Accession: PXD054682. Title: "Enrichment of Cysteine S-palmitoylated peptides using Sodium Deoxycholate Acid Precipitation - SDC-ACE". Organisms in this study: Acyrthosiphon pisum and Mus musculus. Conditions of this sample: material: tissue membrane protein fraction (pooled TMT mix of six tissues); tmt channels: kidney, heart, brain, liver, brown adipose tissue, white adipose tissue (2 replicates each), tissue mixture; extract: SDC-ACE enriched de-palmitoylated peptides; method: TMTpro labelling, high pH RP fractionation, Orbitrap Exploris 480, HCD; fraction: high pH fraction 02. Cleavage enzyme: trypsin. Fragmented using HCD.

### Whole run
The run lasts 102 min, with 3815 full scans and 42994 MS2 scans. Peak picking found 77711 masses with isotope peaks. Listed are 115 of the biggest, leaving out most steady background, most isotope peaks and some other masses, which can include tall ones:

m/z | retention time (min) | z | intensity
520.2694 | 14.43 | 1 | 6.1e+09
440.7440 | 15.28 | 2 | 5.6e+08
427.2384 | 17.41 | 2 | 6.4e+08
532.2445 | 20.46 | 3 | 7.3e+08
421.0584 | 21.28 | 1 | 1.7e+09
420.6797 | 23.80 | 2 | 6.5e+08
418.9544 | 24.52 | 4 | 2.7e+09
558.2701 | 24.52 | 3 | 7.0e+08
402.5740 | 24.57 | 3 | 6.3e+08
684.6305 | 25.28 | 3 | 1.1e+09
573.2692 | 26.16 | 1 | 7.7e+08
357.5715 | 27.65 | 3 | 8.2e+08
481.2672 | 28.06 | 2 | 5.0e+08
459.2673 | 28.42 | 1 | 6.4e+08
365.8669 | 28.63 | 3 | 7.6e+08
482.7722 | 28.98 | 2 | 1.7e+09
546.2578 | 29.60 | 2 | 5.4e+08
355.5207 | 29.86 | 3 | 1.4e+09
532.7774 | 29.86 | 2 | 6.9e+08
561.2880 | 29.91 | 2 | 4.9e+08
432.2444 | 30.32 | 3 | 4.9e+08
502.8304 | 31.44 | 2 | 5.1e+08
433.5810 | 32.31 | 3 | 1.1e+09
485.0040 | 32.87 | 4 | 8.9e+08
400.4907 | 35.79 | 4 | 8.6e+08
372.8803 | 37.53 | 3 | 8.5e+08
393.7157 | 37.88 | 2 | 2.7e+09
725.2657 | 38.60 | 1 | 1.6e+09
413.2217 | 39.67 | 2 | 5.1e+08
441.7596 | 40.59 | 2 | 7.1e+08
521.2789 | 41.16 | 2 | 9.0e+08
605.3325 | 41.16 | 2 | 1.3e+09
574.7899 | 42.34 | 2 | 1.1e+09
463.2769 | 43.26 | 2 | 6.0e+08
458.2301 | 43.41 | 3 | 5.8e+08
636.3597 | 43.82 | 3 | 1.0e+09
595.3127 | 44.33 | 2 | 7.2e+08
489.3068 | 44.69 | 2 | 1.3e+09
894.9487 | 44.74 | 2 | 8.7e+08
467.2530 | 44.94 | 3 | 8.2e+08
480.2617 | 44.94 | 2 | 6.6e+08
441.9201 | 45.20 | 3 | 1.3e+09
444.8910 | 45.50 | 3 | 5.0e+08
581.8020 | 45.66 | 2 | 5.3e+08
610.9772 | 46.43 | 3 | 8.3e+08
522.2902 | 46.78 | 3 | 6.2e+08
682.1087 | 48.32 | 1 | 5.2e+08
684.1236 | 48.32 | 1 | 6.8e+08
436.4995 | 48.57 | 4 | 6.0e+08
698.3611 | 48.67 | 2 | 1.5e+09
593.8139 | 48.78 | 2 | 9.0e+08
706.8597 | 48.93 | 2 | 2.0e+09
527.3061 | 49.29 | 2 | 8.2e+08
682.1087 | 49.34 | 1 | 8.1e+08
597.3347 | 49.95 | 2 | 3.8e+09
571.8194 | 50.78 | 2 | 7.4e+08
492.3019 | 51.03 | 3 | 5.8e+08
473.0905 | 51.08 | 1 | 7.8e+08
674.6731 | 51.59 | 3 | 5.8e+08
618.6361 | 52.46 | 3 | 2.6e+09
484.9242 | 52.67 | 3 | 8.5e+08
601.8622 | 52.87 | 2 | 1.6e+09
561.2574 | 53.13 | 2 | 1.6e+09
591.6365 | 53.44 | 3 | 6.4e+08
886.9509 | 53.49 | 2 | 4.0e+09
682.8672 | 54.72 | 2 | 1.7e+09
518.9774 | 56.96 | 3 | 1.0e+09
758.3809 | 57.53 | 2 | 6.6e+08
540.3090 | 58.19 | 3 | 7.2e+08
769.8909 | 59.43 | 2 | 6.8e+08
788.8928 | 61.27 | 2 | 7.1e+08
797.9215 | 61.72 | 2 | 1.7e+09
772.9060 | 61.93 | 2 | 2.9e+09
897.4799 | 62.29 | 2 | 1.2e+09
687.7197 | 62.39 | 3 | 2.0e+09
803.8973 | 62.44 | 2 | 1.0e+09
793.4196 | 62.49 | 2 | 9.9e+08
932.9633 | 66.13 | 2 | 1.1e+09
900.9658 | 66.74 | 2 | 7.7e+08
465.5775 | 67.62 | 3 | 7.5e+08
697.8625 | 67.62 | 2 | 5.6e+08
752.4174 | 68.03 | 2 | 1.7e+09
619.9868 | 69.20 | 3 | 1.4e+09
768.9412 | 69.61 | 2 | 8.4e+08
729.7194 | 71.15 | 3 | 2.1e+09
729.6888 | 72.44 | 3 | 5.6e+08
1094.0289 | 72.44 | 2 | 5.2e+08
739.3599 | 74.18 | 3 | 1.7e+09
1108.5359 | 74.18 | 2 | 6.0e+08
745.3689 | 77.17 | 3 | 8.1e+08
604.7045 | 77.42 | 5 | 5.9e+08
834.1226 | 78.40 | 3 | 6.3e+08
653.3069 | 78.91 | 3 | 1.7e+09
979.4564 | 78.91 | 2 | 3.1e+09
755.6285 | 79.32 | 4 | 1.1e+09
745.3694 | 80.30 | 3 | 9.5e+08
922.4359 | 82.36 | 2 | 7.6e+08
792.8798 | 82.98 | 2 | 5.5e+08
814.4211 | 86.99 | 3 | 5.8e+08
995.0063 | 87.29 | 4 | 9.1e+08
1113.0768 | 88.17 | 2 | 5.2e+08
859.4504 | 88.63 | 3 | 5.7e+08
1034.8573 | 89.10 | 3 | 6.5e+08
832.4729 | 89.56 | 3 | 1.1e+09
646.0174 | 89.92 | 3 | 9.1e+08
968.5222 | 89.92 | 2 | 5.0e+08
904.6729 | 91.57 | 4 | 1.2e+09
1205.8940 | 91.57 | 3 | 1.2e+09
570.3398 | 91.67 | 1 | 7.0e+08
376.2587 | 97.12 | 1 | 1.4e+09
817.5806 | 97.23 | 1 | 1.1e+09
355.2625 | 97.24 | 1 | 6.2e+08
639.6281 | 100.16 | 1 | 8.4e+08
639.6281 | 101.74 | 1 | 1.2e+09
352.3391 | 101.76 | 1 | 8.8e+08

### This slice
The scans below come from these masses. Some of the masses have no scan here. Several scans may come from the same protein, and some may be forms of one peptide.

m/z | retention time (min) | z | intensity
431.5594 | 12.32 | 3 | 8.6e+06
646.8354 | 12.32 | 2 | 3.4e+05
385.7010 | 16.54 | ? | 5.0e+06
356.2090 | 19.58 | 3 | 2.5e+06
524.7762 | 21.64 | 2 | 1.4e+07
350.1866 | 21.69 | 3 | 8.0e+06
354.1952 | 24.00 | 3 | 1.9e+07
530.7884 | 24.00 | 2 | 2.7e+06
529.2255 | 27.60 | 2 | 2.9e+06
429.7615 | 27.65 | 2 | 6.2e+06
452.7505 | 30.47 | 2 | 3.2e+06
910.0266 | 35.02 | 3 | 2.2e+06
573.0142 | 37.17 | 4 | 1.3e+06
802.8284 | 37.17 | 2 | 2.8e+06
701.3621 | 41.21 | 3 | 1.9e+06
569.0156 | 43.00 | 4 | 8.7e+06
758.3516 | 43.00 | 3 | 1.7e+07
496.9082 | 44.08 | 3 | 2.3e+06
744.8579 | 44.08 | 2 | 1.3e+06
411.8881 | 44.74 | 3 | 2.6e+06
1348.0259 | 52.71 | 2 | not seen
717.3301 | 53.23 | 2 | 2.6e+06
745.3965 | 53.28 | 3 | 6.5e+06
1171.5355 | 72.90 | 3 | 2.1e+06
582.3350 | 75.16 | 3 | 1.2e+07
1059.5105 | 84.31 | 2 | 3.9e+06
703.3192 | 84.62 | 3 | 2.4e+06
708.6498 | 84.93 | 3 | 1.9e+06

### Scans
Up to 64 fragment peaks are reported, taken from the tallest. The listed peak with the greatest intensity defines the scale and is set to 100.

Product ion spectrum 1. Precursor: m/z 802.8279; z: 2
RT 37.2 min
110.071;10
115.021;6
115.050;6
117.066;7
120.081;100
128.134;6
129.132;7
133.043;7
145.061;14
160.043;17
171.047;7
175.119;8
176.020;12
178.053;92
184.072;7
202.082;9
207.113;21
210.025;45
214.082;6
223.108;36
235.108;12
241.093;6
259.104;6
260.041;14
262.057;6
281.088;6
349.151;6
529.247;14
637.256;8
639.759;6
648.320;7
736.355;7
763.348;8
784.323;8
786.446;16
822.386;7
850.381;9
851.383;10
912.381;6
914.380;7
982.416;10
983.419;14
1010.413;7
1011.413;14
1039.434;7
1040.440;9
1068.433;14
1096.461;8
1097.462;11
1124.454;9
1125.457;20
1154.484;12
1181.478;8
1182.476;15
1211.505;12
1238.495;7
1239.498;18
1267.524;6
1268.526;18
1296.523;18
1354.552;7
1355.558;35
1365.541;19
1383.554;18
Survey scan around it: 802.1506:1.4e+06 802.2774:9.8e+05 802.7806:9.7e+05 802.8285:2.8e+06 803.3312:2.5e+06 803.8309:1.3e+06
Possible peptides:
1. SGGGGGRFSSC[+57.0215]GGGGGSFG (0.99)
From: Keratin, type II cytoskeletal 1 (KRT1, P04264, Homo sapiens) (or a close relative), a common contaminant
Peak identities: a2 117.066; imm F 120.081; imm C(cam) 133.043; b2 145.061; b3-H2O 184.072; b3 202.082; y2 223.108; b4-H2O 241.093; b4 259.104; y4-H2O 349.151; b7 529.247; b9 763.348; a10 822.386; b10 850.381; a11 982.416; b11 1010.413; a13 1096.461; a13 iso1 1097.462; b13 1124.454; b14 1181.478; b15 1238.495

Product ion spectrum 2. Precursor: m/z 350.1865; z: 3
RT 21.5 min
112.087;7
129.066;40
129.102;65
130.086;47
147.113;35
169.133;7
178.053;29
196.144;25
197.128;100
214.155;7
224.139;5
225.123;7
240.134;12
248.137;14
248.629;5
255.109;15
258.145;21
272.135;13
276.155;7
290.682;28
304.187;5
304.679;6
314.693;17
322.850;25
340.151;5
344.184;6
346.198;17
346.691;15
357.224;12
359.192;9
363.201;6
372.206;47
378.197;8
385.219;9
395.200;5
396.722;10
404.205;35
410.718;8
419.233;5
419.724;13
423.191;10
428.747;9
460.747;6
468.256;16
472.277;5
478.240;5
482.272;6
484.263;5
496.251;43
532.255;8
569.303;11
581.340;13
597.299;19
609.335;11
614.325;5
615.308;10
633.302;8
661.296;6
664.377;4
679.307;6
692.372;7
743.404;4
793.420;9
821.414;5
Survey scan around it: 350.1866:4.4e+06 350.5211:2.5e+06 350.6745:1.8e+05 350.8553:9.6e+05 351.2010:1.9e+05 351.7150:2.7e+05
Possible peptides:
1. QIDRIM[+15.9949]EK (0.99)
From: Synaptosomal-associated protein 25 (Snap25, P60879)
Peak identities: imm R-NH3 112.087; y1-H2O 129.102; y1-NH3 130.086; y1 147.113; a2 214.155; b2-H2O 224.139; b2-NH3 225.123; b4-H2O²⁺ 248.137; b4-NH3²⁺ 248.629; y2-H2O 258.145; y2 276.155; b5-H2O²⁺ 304.679; y5-CH4SO²⁺ 314.693; b3-NH3 340.151; p-H2O³⁺ 344.184; y5²⁺ 346.691; y3-CH4SO 359.192; y6-CH4SO²⁺ 372.206; b6-H2O²⁺ 378.197; internal IDR 385.219; y6-H2O²⁺ 395.200; y6²⁺ 404.205; y3 423.191; y7-CH4SO²⁺ 428.747; y7²⁺ 460.747; y4-CH4SO 472.277; b4-NH3 496.251; internal DRIM[+15.9949] 532.255; b5-NH3 609.335; y5 692.372; y6-CH4SO 743.404

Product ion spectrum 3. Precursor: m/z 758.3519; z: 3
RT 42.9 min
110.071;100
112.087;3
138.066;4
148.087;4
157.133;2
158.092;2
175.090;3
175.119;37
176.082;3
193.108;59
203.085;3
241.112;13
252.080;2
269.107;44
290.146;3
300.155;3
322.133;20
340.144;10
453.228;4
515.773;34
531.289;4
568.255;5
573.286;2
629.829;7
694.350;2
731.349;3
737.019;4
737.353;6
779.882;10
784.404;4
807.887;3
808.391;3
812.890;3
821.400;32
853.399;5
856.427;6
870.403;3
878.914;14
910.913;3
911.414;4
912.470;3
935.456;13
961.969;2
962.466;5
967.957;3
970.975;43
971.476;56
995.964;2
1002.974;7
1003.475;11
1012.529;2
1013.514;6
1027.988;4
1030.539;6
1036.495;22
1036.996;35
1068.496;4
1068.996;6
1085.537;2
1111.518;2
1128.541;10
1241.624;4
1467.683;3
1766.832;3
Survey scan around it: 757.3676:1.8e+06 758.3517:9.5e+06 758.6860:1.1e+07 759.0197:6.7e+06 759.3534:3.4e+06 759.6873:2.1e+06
Possible peptides:
1. HMALDM[+15.9949]GNEIDTQNRQIDR (0.99)
From: Synaptosomal-associated protein 25 (Snap25, P60879)
Peak identities: imm H 110.071; imm R-NH3 112.087; y1-NH3 158.092; internal MA-CO 175.090; y1 175.119; internal MA 203.085; a2 241.112; b2 269.107; y2 290.146; internal ALD 300.155; b3-H2O 322.133; b3 340.144; b4 453.228; y8²⁺ 515.773; y4 531.289; b5 568.255; y9²⁺ 573.286; y10²⁺ 629.829; y11²⁺ 694.350; p-CH4SO³⁺ 737.019; p-CH4SO³⁺ iso1 737.353; y13²⁺ 779.882; y6-NH3 784.404; y14-CH4SO²⁺ 821.400; y14²⁺ 853.399; y15-CH4SO²⁺ 878.914; y15²⁺ 910.913; y15²⁺ iso1 911.414; y7-NH3 912.470; y17-CH4SO²⁺ 970.975; y17-CH4SO²⁺ iso1 971.476; y17²⁺ 1002.974; y17²⁺ iso1 1003.475; y8-H2O 1012.529; y8-NH3 1013.514; y8 1030.539; y18-CH4SO²⁺ 1036.495; y18-CH4SO²⁺ iso1 1036.996; y18²⁺ 1068.496; y18²⁺ iso1 1068.996; y9-NH3 1128.541; y10-NH3 1241.624

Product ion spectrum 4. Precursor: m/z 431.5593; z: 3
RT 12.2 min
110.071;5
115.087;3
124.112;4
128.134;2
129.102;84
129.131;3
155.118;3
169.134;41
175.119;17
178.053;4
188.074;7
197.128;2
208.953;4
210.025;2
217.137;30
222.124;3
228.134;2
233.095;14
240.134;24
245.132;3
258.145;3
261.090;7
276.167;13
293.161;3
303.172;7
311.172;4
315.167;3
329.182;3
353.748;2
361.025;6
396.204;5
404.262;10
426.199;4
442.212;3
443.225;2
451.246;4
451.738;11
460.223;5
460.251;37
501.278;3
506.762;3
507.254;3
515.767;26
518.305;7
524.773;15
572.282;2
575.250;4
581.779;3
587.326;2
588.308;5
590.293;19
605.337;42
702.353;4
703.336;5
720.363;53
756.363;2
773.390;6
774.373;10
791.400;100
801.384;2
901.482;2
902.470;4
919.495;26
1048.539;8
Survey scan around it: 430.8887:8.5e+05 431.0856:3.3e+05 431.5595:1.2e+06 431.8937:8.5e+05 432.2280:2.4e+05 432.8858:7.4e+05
Possible peptides:
1. IMEKADSNKTR (0.99)
From: Synaptosomal-associated protein 25 (Snap25, P60879)
Peak identities: y1 175.119; a2 217.137; internal ME-CO 233.095; internal EK-H2O 240.134; b2 245.132; internal EK 258.145; internal ME 261.090; y2 276.167; y5²⁺ 303.172; internal EKA-H2O 311.172; internal KAD 315.167; internal EKA 329.182; y7²⁺ 396.204; y3 404.262; y8-H2O²⁺ 451.246; y8-NH3²⁺ 451.738; internal MEKA 460.223; y8²⁺ 460.251; y4-NH3 501.278; y9-H2O²⁺ 515.767; y4 518.305; y9²⁺ 524.773; y10-NH3²⁺ 581.779; y5-H2O 587.326; y5-NH3 588.308; y10²⁺ 590.293; y5 605.337; y6-H2O 702.353; y6-NH3 703.336; y6 720.363; y7-H2O 773.390; y7-NH3 774.373; y7 791.400; y8-H2O 901.482; y8-NH3 902.470; y8 919.495; y9 1048.539

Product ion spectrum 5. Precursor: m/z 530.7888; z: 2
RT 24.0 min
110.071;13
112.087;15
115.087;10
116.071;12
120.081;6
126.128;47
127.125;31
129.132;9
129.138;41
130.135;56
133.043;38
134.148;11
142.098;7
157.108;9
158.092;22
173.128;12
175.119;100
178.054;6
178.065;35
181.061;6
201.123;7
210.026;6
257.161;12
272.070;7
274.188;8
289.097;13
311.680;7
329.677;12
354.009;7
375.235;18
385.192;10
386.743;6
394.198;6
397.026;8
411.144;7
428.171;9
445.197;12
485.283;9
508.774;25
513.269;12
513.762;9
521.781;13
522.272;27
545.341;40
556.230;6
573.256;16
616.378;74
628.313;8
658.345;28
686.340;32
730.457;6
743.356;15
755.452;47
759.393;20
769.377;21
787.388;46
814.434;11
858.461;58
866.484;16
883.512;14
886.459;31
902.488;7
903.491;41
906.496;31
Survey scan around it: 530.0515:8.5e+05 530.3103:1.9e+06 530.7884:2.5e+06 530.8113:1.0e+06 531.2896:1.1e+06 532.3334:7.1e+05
Possible peptides:
1. C[+57.0215]QRAGITVR (0.99)
From: Plasma membrane calcium-transporting ATPase 2 (Atp2b2, Q9R0K7) (or a close relative)
Peak identities: imm R-NH3 112.087; a1 133.043; y1-H2O 157.108; y1-NH3 158.092; internal TV-CO 173.128; y1 175.119; internal TV 201.123; y2-NH3 257.161; b2-NH3 272.070; y2 274.188; b2 289.097; y3 375.235; b7-H2O²⁺ 385.192; y7²⁺ 386.743; b7²⁺ 394.198; b3-NH3 428.171; b3 445.197; p-H2O²⁺ 521.781; p-NH3²⁺ 522.272; y5 545.341; b5-NH3 556.230; b5 573.256; y6 616.378; a6 658.345; b6 686.340; y7-NH3 755.452; a7 759.393; b7-H2O 769.377; b7 787.388; a8 858.461; y8-NH3 883.512; b8 886.459

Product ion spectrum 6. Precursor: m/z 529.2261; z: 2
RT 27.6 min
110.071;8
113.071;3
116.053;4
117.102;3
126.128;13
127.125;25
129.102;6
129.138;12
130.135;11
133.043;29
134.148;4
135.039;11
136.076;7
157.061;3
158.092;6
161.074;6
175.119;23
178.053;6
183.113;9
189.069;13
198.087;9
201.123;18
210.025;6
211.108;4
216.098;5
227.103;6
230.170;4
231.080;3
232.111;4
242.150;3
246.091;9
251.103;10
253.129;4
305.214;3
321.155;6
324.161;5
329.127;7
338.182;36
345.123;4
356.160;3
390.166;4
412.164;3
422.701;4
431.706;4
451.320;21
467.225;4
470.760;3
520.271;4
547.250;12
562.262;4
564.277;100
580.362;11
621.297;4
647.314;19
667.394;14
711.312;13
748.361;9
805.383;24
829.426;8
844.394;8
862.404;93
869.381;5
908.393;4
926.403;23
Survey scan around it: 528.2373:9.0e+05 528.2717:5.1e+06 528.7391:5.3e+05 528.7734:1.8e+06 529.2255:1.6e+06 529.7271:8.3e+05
Possible peptides:
1. MGGTM[+15.9949]PEYR (0.99)
From: Glycine N-acyltransferase (Glyat, Q91XE0)
Peak identities: imm Y 136.076; y1-NH3 158.092; a2 161.074; y1 175.119; b2 189.069; internal GGT-H2O 198.087; internal GGT 216.098; b3 246.091; y2-NH3 321.155; y5-CH4SO²⁺ 324.161; b4-H2O 329.127; y2 338.182; y5²⁺ 356.160; internal PEY 390.166; y3 467.225; y4-NH3 547.250; y4 564.277; y5-CH4SO 647.314; y5 711.312; y6-CH4SO 748.361; y7-CH4SO 805.383; y8-CH4SO 862.404; y7 869.381; y8-H2O 908.393; y8 926.403

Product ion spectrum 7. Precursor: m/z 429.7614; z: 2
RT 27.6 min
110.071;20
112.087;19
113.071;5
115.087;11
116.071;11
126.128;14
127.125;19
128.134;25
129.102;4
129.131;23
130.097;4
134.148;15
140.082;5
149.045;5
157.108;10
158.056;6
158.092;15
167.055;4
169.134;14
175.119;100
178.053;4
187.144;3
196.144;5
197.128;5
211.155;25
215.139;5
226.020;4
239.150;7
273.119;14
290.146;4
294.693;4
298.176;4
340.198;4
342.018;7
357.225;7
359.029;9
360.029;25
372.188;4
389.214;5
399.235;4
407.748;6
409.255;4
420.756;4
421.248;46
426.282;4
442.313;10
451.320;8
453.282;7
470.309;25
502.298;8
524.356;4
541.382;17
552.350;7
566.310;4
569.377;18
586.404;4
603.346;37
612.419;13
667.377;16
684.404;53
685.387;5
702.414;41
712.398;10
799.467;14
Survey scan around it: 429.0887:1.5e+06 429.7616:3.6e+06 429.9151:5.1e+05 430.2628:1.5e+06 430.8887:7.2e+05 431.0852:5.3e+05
Possible peptides:
1. RVTLVDR (0.99)
From: Syntaxin-8 (Stx8, O88983)
Peak identities: imm R-NH3 112.087; y1-H2O 157.108; y1-NH3 158.092; y1 175.119; internal TL-CO 187.144; internal TL-H2O 197.128; internal TL 215.139; b2-NH3 239.150; y2-NH3 273.119; y2 290.146; b3-NH3 340.198; b3 357.225; y3-NH3 372.188; y3 389.214; p-H2O²⁺ 420.756; p-NH3²⁺ 421.248; a4 442.313; b4-NH3 453.282; b4 470.309; y4 502.298; a5 541.382; b5-NH3 552.350; b5 569.377; y5 603.346; b6-NH3 667.377; b6 684.404; y6-NH3 685.387; y6 702.414

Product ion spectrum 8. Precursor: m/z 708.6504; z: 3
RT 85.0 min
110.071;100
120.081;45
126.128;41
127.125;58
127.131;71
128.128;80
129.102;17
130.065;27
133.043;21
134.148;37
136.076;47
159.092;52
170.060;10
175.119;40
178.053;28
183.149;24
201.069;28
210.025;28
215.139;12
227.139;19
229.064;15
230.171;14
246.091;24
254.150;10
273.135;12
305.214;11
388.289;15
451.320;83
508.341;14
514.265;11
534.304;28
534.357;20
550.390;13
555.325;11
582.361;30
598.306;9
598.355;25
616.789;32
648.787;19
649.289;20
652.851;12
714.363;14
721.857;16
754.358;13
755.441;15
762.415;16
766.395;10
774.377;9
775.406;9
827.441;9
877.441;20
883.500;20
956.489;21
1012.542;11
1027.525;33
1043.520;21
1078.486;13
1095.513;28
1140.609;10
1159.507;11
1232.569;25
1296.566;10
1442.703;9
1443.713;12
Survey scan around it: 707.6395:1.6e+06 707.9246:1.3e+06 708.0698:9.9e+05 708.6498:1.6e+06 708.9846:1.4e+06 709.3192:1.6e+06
Possible peptides:
1. MNWGEPIHW[+31.9898]DLDM[+15.9949]YIR (0.35)
From: NADH dehydrogenase [ubiquinone] 1 beta subcomplex subunit 8, mitochondrial (Ndufb8, Q9D6J5), if the peptide is right
Peak identities: imm H 110.071; imm Y 136.076; imm W 159.092; y1 175.119; b2-NH3 229.064; b2 246.091; y4-CH4SO 534.304; y4 598.306; y9-CH4SO²⁺ 616.789; y9²⁺ 648.787; y9²⁺ iso1 649.289; y6-CH4SO 762.415; y7-CH4SO 877.441; y8-CH4SO 1095.513; y8 1159.507; y9-CH4SO 1232.569; y9 1296.566; y11-CH4SO 1442.703; y11-CH4SO iso1 1443.713

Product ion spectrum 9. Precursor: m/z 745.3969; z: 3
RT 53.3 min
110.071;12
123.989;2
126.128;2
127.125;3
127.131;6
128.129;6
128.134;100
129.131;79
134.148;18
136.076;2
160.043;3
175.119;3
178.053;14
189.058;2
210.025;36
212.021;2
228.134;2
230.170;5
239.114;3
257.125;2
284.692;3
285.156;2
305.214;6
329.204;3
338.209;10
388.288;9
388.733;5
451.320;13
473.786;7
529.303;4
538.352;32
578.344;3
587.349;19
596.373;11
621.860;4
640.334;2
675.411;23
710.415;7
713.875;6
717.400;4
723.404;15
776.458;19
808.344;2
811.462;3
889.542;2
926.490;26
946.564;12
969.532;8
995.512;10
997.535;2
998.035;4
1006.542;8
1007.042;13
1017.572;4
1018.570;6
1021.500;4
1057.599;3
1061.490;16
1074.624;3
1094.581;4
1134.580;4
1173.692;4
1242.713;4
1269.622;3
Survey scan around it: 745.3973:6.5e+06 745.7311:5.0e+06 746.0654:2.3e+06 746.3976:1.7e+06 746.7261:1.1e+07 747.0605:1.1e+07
Possible peptides: no reliable match

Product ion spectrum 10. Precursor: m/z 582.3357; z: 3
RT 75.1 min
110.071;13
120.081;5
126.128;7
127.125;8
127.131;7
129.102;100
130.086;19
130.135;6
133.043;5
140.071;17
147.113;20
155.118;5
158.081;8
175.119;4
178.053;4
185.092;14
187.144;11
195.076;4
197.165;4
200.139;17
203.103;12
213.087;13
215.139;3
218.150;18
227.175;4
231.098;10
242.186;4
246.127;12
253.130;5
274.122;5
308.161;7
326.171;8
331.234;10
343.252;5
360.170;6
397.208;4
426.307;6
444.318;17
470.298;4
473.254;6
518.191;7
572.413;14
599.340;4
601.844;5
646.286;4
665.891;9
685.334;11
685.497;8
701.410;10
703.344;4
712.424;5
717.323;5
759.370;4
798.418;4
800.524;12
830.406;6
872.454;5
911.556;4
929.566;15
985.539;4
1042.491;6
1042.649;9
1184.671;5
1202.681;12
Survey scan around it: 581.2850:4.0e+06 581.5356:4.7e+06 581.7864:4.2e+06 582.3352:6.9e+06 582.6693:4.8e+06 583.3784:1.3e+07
Possible peptides:
1. ETIAKC[+57.0215]IEDLKLLAK (0.99)
From: ATP synthase peripheral stalk subunit b, mitochondrial (Atp5pb, Q9CQQ7)
Peak identities: y1-H2O 129.102; y1-NH3 130.086; imm C(cam) 133.043; y1 147.113; internal TI-CO 187.144; y2-H2O 200.139; a2 203.103; b2-H2O 213.087; internal TI 215.139; y2 218.150; internal LL 227.175; b2 231.098; internal LK 242.186; internal C[+57.0215]I-CO 246.127; internal C[+57.0215]I 274.122; b3-H2O 326.171; y3 331.234; y6²⁺ 343.252; internal AKC[+57.0215] 360.170; b4-H2O 397.208; y4-H2O 426.307; y4 444.318; internal DLKL 470.298; internal IAKC[+57.0215] 473.254; internal C[+57.0215]IED 518.191; y5 572.413; y10²⁺ 601.844; y11²⁺ 665.891; b6-H2O 685.334; y6 685.497; y12²⁺ 701.410; b6 703.344; b7-H2O 798.418; y7 800.524; y8-H2O 911.556; y8 929.566; b9-H2O 1042.491; y9 1042.649; y10-H2O 1184.671; y10 1202.681

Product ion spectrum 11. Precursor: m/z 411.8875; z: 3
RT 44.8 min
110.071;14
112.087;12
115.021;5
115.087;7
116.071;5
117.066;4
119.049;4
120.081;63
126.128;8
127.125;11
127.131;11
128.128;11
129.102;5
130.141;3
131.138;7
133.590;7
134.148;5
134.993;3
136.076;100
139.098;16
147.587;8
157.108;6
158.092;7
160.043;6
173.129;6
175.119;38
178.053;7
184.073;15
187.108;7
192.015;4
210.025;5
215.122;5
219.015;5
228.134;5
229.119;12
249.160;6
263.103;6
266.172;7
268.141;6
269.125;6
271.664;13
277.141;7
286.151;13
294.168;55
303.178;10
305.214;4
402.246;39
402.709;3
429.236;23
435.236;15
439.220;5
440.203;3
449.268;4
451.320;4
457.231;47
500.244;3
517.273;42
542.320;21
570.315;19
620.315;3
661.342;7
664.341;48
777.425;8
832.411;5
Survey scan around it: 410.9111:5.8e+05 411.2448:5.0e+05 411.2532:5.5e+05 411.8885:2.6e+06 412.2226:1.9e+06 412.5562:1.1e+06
Possible peptides:
1. RHYLFDVQR (0.99)
From: ATP synthase peripheral stalk subunit b, mitochondrial (Atp5pb, Q9CQQ7)
Peak identities: imm H 110.071; imm R-NH3 112.087; imm F 120.081; imm Y 136.076; b2²⁺ 147.587; y1-H2O 157.108; y1-NH3 158.092; y1 175.119; internal VQ 228.134; b3²⁺ 229.119; internal FD 263.103; a2 266.172; b2-NH3 277.141; y2-NH3 286.151; b2 294.168; y2 303.178; y3 402.246; a3 429.236; b3-H2O 439.220; b3-NH3 440.203; b3 457.231; y4-NH3 500.244; y4 517.273; a4 542.320; b4 570.315; y5 664.341; y6 777.425; b6 832.411

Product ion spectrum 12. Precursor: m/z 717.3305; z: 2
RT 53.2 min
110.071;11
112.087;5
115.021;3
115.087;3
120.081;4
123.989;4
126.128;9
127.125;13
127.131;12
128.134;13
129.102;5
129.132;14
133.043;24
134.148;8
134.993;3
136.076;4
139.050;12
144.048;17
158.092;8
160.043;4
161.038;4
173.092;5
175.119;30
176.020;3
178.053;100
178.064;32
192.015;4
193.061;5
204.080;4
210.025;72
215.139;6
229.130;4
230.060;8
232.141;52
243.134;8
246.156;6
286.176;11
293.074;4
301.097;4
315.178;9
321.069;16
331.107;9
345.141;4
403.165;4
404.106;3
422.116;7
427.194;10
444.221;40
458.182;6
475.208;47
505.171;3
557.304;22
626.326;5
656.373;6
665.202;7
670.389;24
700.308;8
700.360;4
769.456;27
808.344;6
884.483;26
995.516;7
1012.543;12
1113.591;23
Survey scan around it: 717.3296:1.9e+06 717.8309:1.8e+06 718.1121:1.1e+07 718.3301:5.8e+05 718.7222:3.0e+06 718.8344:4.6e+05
Possible peptides: no reliable match

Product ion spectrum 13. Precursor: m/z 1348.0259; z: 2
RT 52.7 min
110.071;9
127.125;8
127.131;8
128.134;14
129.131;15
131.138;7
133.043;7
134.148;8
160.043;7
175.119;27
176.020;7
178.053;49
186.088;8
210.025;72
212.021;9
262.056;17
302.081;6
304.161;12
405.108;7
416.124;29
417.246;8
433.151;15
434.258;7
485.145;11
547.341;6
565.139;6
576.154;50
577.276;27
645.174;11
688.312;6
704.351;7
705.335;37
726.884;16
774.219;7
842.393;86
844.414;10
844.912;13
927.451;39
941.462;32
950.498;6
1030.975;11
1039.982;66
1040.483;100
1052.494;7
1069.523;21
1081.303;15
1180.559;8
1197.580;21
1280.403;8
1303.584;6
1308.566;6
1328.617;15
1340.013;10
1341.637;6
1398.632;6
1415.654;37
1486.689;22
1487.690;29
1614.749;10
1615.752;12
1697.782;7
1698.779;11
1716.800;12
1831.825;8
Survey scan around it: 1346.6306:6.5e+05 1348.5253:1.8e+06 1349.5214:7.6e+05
Possible peptides:
1. C[+39.9949]SANC[+57.0215]C[+57.0215]EDTQASMQQVHQC[+57.0215]IER (0.70)
From: Protein FAM136A (Fam136a, Q9CR98), if the peptide is right
Peak identities: imm H 110.071; imm C(cam) 133.043; y1 175.119; internal AN 186.088; b3 302.081; y2 304.161; internal C[+57.0215]ED 405.108; b4 416.124; y3 417.246; internal SANC[+57.0215] 433.151; internal C[+57.0215]C[+57.0215]ED 565.139; b5 576.154; y4 577.276; y5-NH3 688.312; y5 705.335; y6 842.393; y7 941.462; y8-NH3 1052.494; y8 1069.523; b9 1081.303; y9-NH3 1180.559; y9 1197.580; b11 1280.403; y10 1328.617; y11-NH3 1398.632; y11 1415.654; y12 1486.689; y12 iso1 1487.690; y13 1614.749; y13 iso1 1615.752; y14-H2O 1697.782; y14-NH3 1698.779

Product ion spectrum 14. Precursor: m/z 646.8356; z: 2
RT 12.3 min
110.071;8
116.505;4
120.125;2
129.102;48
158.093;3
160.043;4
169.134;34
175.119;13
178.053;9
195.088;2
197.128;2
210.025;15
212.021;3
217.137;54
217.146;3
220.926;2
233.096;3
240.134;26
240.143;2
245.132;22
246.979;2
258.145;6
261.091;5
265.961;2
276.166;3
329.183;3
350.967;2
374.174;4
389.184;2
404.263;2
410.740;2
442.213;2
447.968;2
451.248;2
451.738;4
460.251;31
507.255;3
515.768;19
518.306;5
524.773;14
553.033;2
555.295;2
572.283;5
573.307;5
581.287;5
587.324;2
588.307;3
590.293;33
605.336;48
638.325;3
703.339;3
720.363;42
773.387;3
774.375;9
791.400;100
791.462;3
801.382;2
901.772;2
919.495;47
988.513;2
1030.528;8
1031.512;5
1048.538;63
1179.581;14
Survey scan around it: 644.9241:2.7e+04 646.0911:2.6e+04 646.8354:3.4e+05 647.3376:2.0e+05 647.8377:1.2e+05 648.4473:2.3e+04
The same neutral mass as scan 4, in a different charge state and at about the same time. The peaks in common include that scan's y5, y6, y7, y8, y8²⁺, y9, y9²⁺ and y10²⁺.
Possible peptides:
1. IMEKADSNKTR (0.99)
From: Synaptosomal-associated protein 25 (Snap25, P60879)
Peak identities: y1-NH3 158.093; y1 175.119; a2 217.137; internal ME-CO 233.096; internal EK-H2O 240.134; b2 245.132; internal EK 258.145; internal ME 261.091; y2 276.166; internal EKA 329.183; b3 374.174; internal MEK 389.184; y3 404.263; y8-H2O²⁺ 451.248; y8-NH3²⁺ 451.738; y8²⁺ 460.251; y9-H2O²⁺ 515.768; y4 518.306; y9²⁺ 524.773; b5-H2O 555.295; b5 573.307; y10-H2O²⁺ 581.287; y5-H2O 587.324; y5-NH3 588.307; y10²⁺ 590.293; y5 605.336; p-NH3²⁺ 638.325; y6-NH3 703.339; y6 720.363; y7-H2O 773.387; y7-NH3 774.375; y7 791.400; y8 919.495; y9-H2O 1030.528; y9-NH3 1031.512; y9 1048.538; y10 1179.581

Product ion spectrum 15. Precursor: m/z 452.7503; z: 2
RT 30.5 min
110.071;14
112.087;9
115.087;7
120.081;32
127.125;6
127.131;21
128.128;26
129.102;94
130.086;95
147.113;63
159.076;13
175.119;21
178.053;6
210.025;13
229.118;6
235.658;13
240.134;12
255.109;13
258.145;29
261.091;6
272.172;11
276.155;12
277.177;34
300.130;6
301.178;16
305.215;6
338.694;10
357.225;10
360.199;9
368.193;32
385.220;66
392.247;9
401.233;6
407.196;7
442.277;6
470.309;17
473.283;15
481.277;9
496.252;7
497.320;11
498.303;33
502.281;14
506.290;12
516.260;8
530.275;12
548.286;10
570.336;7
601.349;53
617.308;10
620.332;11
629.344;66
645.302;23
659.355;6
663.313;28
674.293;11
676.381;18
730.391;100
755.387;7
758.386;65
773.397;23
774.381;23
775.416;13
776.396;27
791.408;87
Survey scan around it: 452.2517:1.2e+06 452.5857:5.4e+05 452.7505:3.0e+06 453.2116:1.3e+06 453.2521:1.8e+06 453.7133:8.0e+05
Possible peptides:
1. IDRIMEK (0.80)
2. IDRLMEK (0.15)
The I/L forms fit the peaks equally well.
From: Synaptosomal-associated protein 25 (Snap25, P60879) (or a close relative)
Peak identities under the best match: imm R-NH3 112.087; y1-H2O 129.102; y1-NH3 130.086; y1 147.113; b2 229.118; y2-H2O 258.145; internal ME 261.091; y2 276.155; y5²⁺ 338.694; a3 357.225; b3-NH3 368.193; b3 385.220; internal RIM 401.233; y3 407.196; a4 470.309; b4-NH3 481.277; b4 498.303; internal DRIM 516.260; internal RIME 530.275; a5 601.349; b5 629.344; y5-NH3 659.355; y5 676.381; a6 730.391; b6 758.386; y6-H2O 773.397; y6-NH3 774.381; y6 791.408

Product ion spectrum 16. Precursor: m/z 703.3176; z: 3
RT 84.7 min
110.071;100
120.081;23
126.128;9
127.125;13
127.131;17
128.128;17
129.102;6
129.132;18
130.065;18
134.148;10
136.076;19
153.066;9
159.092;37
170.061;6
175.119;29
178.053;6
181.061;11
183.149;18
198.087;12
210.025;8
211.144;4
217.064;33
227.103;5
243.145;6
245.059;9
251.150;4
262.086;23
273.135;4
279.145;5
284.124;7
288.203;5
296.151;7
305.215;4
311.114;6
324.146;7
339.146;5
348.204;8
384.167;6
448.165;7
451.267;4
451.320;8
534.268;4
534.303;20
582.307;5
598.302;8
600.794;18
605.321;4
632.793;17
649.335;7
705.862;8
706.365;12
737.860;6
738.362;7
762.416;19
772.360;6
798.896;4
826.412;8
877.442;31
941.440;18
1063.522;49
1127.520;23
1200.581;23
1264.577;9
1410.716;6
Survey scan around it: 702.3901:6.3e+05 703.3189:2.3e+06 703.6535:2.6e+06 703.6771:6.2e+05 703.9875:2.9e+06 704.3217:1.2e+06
Possible peptides:
1. M[+15.9949]NWGEPIHWDLDM[+15.9949]YIR (0.99)
From: NADH dehydrogenase [ubiquinone] 1 beta subcomplex subunit 8, mitochondrial (Ndufb8, Q9D6J5)
Peak identities: imm H 110.071; imm Y 136.076; imm W 159.092; y1 175.119; b2-CH4SO 198.087; b2-NH3 245.059; b2 262.086; internal GEP 284.124; y2 288.203; internal PIH 348.204; b3-CH4SO 384.167; b3 448.165; y3 451.267; y4-CH4SO 534.303; y4 598.302; y9-CH4SO²⁺ 600.794; y9²⁺ 632.793; y5-CH4SO 649.335; y11-CH4SO²⁺ 705.862; y11-CH4SO²⁺ iso1 706.365; y11²⁺ 737.860; y11²⁺ iso1 738.362; y6-CH4SO 762.416; y6 826.412; y7-CH4SO 877.442; y7 941.440; y8-CH4SO 1063.522; y8 1127.520; y9-CH4SO 1200.581; y9 1264.577; y11-CH4SO 1410.716

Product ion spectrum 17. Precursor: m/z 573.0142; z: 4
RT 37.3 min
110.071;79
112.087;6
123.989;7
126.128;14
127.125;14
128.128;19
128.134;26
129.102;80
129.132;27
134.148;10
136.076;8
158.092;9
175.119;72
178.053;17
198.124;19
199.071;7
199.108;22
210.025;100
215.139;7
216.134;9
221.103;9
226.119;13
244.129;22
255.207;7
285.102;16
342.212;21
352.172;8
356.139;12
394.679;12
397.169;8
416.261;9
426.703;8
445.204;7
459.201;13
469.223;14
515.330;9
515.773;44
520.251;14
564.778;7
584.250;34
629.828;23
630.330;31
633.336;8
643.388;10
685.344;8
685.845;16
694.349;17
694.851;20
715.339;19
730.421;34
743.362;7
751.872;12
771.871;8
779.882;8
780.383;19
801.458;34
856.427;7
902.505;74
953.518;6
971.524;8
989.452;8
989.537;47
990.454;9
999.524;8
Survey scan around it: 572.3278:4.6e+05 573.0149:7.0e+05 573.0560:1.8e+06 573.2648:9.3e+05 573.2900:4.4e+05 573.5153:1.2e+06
Compared with scan 3, the neutral mass is about 15.99 Da heavier. Recurring here: scan 3's y1, y8²⁺, y10²⁺, y11²⁺ and y13²⁺. Moved by the same mass: scan 3's b2 to 285.102, b3 to 356.139, b4 to 469.223, b5 to 584.250.
Possible peptides:
1. HM[+15.9949]ALDM[+15.9949]GNEIDTQNRQIDR (0.99)
From: Synaptosomal-associated protein 25 (Snap25, P60879)
Peak identities: imm H 110.071; imm R-NH3 112.087; y1-NH3 158.092; y1 175.119; b2-CH4SO 221.103; b2 285.102; b3 356.139; b4 469.223; y8²⁺ 515.773; b5-CH4SO 520.251; y9-NH3²⁺ 564.778; b5 584.250; y10²⁺ 629.828; y10²⁺ iso1 630.330; y11-H2O²⁺ 685.344; y11²⁺ 694.349; y11²⁺ iso1 694.851; y13²⁺ 779.882

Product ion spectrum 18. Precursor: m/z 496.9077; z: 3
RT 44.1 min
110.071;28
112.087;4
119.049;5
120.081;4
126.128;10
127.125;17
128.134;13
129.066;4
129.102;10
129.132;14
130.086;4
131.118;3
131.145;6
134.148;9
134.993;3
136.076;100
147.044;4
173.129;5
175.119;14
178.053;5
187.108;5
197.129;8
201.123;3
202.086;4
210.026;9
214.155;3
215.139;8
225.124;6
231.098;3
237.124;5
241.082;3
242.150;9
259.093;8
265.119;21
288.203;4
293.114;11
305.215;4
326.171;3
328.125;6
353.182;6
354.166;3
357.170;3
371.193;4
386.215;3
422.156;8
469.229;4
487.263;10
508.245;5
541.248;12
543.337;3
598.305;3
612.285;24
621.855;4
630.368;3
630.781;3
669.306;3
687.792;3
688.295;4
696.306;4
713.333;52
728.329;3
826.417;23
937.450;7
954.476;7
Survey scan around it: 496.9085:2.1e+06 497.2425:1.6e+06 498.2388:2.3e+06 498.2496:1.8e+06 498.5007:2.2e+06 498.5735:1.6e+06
Possible peptides:
1. YEELQITAGRHGD (0.99)
From: Keratin, type II cytoskeletal 1 (KRT1, P04264, Homo sapiens) (or a close relative), a common contaminant
Peak identities: imm H 110.071; imm R-NH3 112.087; internal AG 129.066; imm Y 136.076; internal IT-H2O 197.129; internal LQ-CO 214.155; internal IT 215.139; internal EE-CO 231.098; internal EE-H2O 241.082; internal LQ 242.150; internal EE 259.093; a2 265.119; b2 293.114; y3 328.125; internal ELQ-H2O 353.182; y7²⁺ 357.170; internal ELQ 371.193; internal TAGR 386.215; b3 422.156; y9-NH3²⁺ 469.229; y5 541.248; y6 612.285; y7-NH3 696.306; y7 713.333; y8 826.417; y9-NH3 937.450; y9 954.476

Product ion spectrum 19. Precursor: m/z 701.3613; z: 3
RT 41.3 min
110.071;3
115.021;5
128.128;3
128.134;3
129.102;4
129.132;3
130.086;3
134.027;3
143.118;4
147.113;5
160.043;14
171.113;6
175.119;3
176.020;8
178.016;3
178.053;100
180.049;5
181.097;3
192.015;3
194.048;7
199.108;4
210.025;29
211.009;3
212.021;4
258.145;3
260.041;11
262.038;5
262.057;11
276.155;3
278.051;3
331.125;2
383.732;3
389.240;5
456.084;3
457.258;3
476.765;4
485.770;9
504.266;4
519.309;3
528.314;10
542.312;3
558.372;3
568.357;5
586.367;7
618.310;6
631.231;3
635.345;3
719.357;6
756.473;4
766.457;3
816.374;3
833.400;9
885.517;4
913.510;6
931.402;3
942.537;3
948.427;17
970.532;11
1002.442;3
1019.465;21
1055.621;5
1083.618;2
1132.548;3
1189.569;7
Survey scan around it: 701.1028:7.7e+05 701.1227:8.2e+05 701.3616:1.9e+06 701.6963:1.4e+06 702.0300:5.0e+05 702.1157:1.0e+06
Possible peptides:
1. RLKTSPTEGLADNTNDLEK (0.99)
From: a variant or close relative of Plasma membrane calcium-transporting ATPase 2 (Atp2b2, Q9R0K7)
Peak identities: y1-H2O 129.102; y1-NH3 130.086; y1 147.113; y2-H2O 258.145; y2 276.155; internal DNT 331.125; b7-H2O²⁺ 383.732; y3 389.240; b8²⁺ 457.258; b9-H2O²⁺ 476.765; b9²⁺ 485.770; y4 504.266; b10²⁺ 542.312; a5 558.372; b5-H2O 568.357; b5 586.367; y5 618.310; b12²⁺ 635.345; y6 719.357; b7-H2O 766.457; y7-NH3 816.374; y7 833.400; a8 885.517; b8 913.510; y8-NH3 931.402; a9 942.537; y8 948.427; b9 970.532; y9-NH3 1002.442; y9 1019.465; a10 1055.621; b10 1083.618; y10 1132.548; y11 1189.569

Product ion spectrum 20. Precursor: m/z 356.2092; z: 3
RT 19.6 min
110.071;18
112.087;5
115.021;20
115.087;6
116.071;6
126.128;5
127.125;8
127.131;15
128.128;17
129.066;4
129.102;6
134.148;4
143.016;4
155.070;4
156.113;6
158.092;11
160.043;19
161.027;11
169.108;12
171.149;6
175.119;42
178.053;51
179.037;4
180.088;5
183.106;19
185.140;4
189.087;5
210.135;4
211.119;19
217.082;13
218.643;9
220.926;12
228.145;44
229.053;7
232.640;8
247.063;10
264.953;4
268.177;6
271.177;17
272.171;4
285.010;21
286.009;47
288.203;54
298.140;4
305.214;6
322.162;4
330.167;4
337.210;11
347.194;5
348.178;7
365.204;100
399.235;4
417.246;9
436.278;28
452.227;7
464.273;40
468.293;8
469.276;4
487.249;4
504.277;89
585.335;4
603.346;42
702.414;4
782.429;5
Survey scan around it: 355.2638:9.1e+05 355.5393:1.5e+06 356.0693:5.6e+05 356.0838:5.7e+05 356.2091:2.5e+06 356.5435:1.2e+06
Possible peptides:
1. ARHVVSEIR (0.99)
From: Galactokinase (Galk1, Q9R0N0)
Peak identities: imm H 110.071; imm R-NH3 112.087; y1-NH3 158.092; y1 175.119; b3²⁺ 183.106; internal SE-CO 189.087; b2-H2O 210.135; b2-NH3 211.119; internal SE 217.082; b2 228.145; b4²⁺ 232.640; y2-NH3 271.177; y2 288.203; internal SEI 330.167; a3 337.210; b3-H2O 347.194; b3-NH3 348.178; b3 365.204; y3-H2O 399.235; y3 417.246; a4 436.278; b4 464.273; y4-NH3 487.249; y4 504.277; y5-H2O 585.335; y5 603.346; y6 702.414

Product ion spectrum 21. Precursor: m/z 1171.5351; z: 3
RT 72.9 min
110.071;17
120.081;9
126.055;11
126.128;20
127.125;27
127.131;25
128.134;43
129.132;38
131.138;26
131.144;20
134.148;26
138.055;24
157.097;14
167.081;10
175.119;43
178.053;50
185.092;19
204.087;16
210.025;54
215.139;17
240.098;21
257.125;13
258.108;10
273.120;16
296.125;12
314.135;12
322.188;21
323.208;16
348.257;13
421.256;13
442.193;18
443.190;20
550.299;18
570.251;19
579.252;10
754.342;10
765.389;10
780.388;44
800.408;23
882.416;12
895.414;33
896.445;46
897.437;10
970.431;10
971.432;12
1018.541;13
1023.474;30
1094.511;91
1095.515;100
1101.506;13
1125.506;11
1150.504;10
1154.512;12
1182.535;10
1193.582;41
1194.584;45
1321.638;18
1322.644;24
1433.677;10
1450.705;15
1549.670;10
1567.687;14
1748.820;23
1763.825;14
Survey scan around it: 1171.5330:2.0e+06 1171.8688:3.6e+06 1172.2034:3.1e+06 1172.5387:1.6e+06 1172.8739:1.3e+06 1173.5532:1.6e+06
Possible peptides:
1. [+42.0106]-ASGQGPGPPKVGC[+57.0215]DESPSPSEQQVAQDTEEVFR (0.90)
From: Bcl-2 homologous antagonist/killer (Bak1, O08734)
Peak identities: imm F 120.081; y1 175.119; b3-H2O 240.098; b3 258.108; internal SGQ 273.120; internal ESP-H2O 296.125; internal ESP 314.135; y2 322.188; internal PPK 323.208; y3 421.256; internal PSEQ 442.193; b5 443.190; y4 550.299; internal PSEQQ 570.251; b7-H2O 579.252; y6 780.388; y7 895.414; b11 1018.541; y8 1023.474; y9 1094.511; y9 iso1 1095.515; y10 1193.582; y10 iso1 1194.584; y11 1321.638; y11 iso1 1322.644; b16-NH3 1549.670

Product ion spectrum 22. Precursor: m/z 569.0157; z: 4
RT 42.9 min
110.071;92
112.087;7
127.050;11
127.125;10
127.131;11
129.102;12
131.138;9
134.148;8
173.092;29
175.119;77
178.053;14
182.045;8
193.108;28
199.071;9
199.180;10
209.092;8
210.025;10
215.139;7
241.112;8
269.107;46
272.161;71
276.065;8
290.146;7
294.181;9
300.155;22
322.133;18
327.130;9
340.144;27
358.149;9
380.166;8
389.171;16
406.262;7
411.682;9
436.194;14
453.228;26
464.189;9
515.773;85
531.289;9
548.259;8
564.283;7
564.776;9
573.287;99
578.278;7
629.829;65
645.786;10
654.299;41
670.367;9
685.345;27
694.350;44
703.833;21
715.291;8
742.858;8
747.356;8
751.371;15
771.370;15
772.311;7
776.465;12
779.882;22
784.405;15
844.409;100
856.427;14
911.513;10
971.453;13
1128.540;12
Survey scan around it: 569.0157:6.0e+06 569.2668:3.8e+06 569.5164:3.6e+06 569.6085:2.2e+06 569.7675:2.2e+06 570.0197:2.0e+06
Same neutral mass as scan 3, in a different charge state and at about the same time. Shared peaks include scan 3's y1, y2, y4, y8²⁺, y9²⁺, y10²⁺, y11²⁺ and y13²⁺.
Possible peptides:
1. HMALDM[+15.9949]GNEIDTQNRQIDR (0.99)
From: Synaptosomal-associated protein 25 (Snap25, P60879)
Peak identities: imm H 110.071; imm R-NH3 112.087; y1 175.119; a2 241.112; b2 269.107; y2 290.146; internal ALD 300.155; b3-H2O 322.133; b3 340.144; b6²⁺ 358.149; b4 453.228; y8²⁺ 515.773; y4 531.289; y9-H2O²⁺ 564.283; y9-NH3²⁺ 564.776; y9²⁺ 573.287; y10²⁺ 629.829; y5-NH3 670.367; y11-H2O²⁺ 685.345; y11²⁺ 694.350; b6 715.291; y12-NH3²⁺ 742.858; y12²⁺ 751.371; y13-NH3²⁺ 771.370; b7 772.311; y13²⁺ 779.882; y6-NH3 784.405; y9-NH3 1128.540

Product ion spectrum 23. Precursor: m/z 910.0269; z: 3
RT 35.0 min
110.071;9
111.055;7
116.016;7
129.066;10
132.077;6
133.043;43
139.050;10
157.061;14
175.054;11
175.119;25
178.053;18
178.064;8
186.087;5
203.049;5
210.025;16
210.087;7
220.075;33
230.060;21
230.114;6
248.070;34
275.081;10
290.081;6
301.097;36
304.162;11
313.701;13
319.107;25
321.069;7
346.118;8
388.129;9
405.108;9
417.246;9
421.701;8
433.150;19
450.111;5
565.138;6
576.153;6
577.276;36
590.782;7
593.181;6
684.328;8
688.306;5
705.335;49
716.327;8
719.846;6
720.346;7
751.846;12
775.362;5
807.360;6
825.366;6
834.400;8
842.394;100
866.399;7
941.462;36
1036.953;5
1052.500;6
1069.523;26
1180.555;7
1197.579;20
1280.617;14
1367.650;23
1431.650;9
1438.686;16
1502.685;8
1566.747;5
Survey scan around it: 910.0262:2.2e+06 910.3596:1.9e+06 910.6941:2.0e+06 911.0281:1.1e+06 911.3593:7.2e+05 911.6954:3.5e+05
Possible peptides:
1. C[+57.0215]SANC[+57.0215]C[+57.0215]EDTQASM[+15.9949]QQVHQC[+57.0215]IER (0.99)
From: Protein FAM136A (Fam136a, Q9CR98)
Peak identities: imm H 110.071; a1 133.043; y1 175.119; internal AN 186.087; a2 220.075; b2-H2O 230.060; internal TQ 230.114; b2 248.070; internal NC[+57.0215] 275.081; internal C[+57.0215]E 290.081; b3-H2O 301.097; y2 304.162; b3 319.107; internal C[+57.0215]C[+57.0215] 321.069; internal ANC[+57.0215] 346.118; internal C[+57.0215]ED 405.108; y3 417.246; y6²⁺ 421.701; b4 433.150; internal C[+57.0215]C[+57.0215]E 450.111; internal C[+57.0215]C[+57.0215]ED 565.138; b5-NH3 576.153; y4 577.276; y9-NH3²⁺ 590.782; b5 593.181; y11-CH4SO²⁺ 684.328; y5-NH3 688.306; y5 705.335; y11²⁺ 716.327; y12-CH4SO²⁺ 719.846; y12-CH4SO²⁺ iso1 720.346; y12²⁺ 751.846; y13-NH3²⁺ 807.360; y6-NH3 825.366; y14-CH4SO²⁺ 834.400; y6 842.394; y14²⁺ 866.399; y7 941.462; y8-NH3 1052.500; y8 1069.523; y9-NH3 1180.555; y9 1197.579; y10-CH4SO 1280.617; y11-CH4SO 1367.650; y11 1431.650; y12-CH4SO 1438.686; y12 1502.685; y13-CH4SO 1566.747

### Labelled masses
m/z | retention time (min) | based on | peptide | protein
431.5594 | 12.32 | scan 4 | IMEKADSNKTR | Snap25
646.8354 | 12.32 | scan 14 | IMEKADSNKTR | Snap25
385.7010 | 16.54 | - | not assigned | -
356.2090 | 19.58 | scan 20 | ARHVVSEIR | Galk1
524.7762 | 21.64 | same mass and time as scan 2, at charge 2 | QIDRIM[+15.9949]EK | Snap25
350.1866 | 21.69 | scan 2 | QIDRIM[+15.9949]EK | Snap25
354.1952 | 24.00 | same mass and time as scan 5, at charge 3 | C[+57.0215]QRAGITVR | Atp2b2 (or a close relative)
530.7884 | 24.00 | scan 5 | C[+57.0215]QRAGITVR | Atp2b2 (or a close relative)
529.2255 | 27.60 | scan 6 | MGGTM[+15.9949]PEYR | Glyat
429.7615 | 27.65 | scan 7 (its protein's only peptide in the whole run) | RVTLVDR | Stx8 (rests on one peptide)
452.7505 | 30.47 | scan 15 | IDRIMEK (I or L uncertain) | Snap25 (or a close relative)
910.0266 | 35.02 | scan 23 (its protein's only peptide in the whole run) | C[+57.0215]SANC[+57.0215]C[+57.0215]EDTQASM[+15.9949]QQVHQC[+57.0215]IER | Fam136a (rests on one peptide)
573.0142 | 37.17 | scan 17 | HM[+15.9949]ALDM[+15.9949]GNEIDTQNRQIDR | Snap25
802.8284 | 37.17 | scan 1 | SGGGGGRFSSC[+57.0215]GGGGGSFG | KRT1 of Homo sapiens (or a close relative), a contaminant
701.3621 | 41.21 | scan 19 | RLKTSPTEGLADNTNDLEK | a variant or close relative of Atp2b2
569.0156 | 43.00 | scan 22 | HMALDM[+15.9949]GNEIDTQNRQIDR | Snap25
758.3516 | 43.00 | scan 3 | HMALDM[+15.9949]GNEIDTQNRQIDR | Snap25
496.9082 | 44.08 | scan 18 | YEELQITAGRHGD | KRT1 of Homo sapiens (or a close relative), a contaminant
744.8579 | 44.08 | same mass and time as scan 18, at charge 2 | YEELQITAGRHGD | KRT1 of Homo sapiens (or a close relative), a contaminant
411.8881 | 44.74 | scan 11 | RHYLFDVQR | Atp5pb
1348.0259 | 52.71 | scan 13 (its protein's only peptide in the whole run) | C[+39.9949]SANC[+57.0215]C[+57.0215]EDTQASMQQVHQC[+57.0215]IER (uncertain) | Fam136a, if the peptide is right (rests on one peptide)
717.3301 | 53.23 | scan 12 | not assigned | -
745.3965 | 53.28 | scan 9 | not assigned | -
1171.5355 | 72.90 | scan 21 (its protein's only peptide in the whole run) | [+42.0106]-ASGQGPGPPKVGC[+57.0215]DESPSPSEQQVAQDTEEVFR | Bak1 (rests on one peptide)
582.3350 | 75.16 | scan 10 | ETIAKC[+57.0215]IEDLKLLAK | Atp5pb
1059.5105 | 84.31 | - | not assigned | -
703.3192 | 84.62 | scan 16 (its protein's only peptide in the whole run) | M[+15.9949]NWGEPIHWDLDM[+15.9949]YIR | Ndufb8 (rests on one peptide)
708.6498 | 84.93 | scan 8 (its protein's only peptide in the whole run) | MNWGEPIHW[+31.9898]DLDM[+15.9949]YIR (only a guess) | Ndufb8, if the peptide is right (rests on one peptide)

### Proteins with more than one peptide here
- Scans 1 and 18: 2 peptides of Keratin, type II cytoskeletal 1 (KRT1, P04264, Homo sapiens), a common contaminant. These scans cover residues 39-57 and 377-389 of its 644 residues.
- Scans 2, 3, 4, 14, 15, 17 and 22: 4 peptides of Synaptosomal-associated protein 25 (Snap25, P60879). These scans cover residues 162-191 of its 206 residues. 1 of the peptides could also come from a close relative.
- Scans 5 and 19: 2 peptides of Plasma membrane calcium-transporting ATPase 2 (Atp2b2, Q9R0K7) or of its close relatives.
- Scans 10 and 11: 2 peptides of ATP synthase peripheral stalk subunit b, mitochondrial (Atp5pb, Q9CQQ7). These scans cover residues 163-171 and 234-248 of its 256 residues.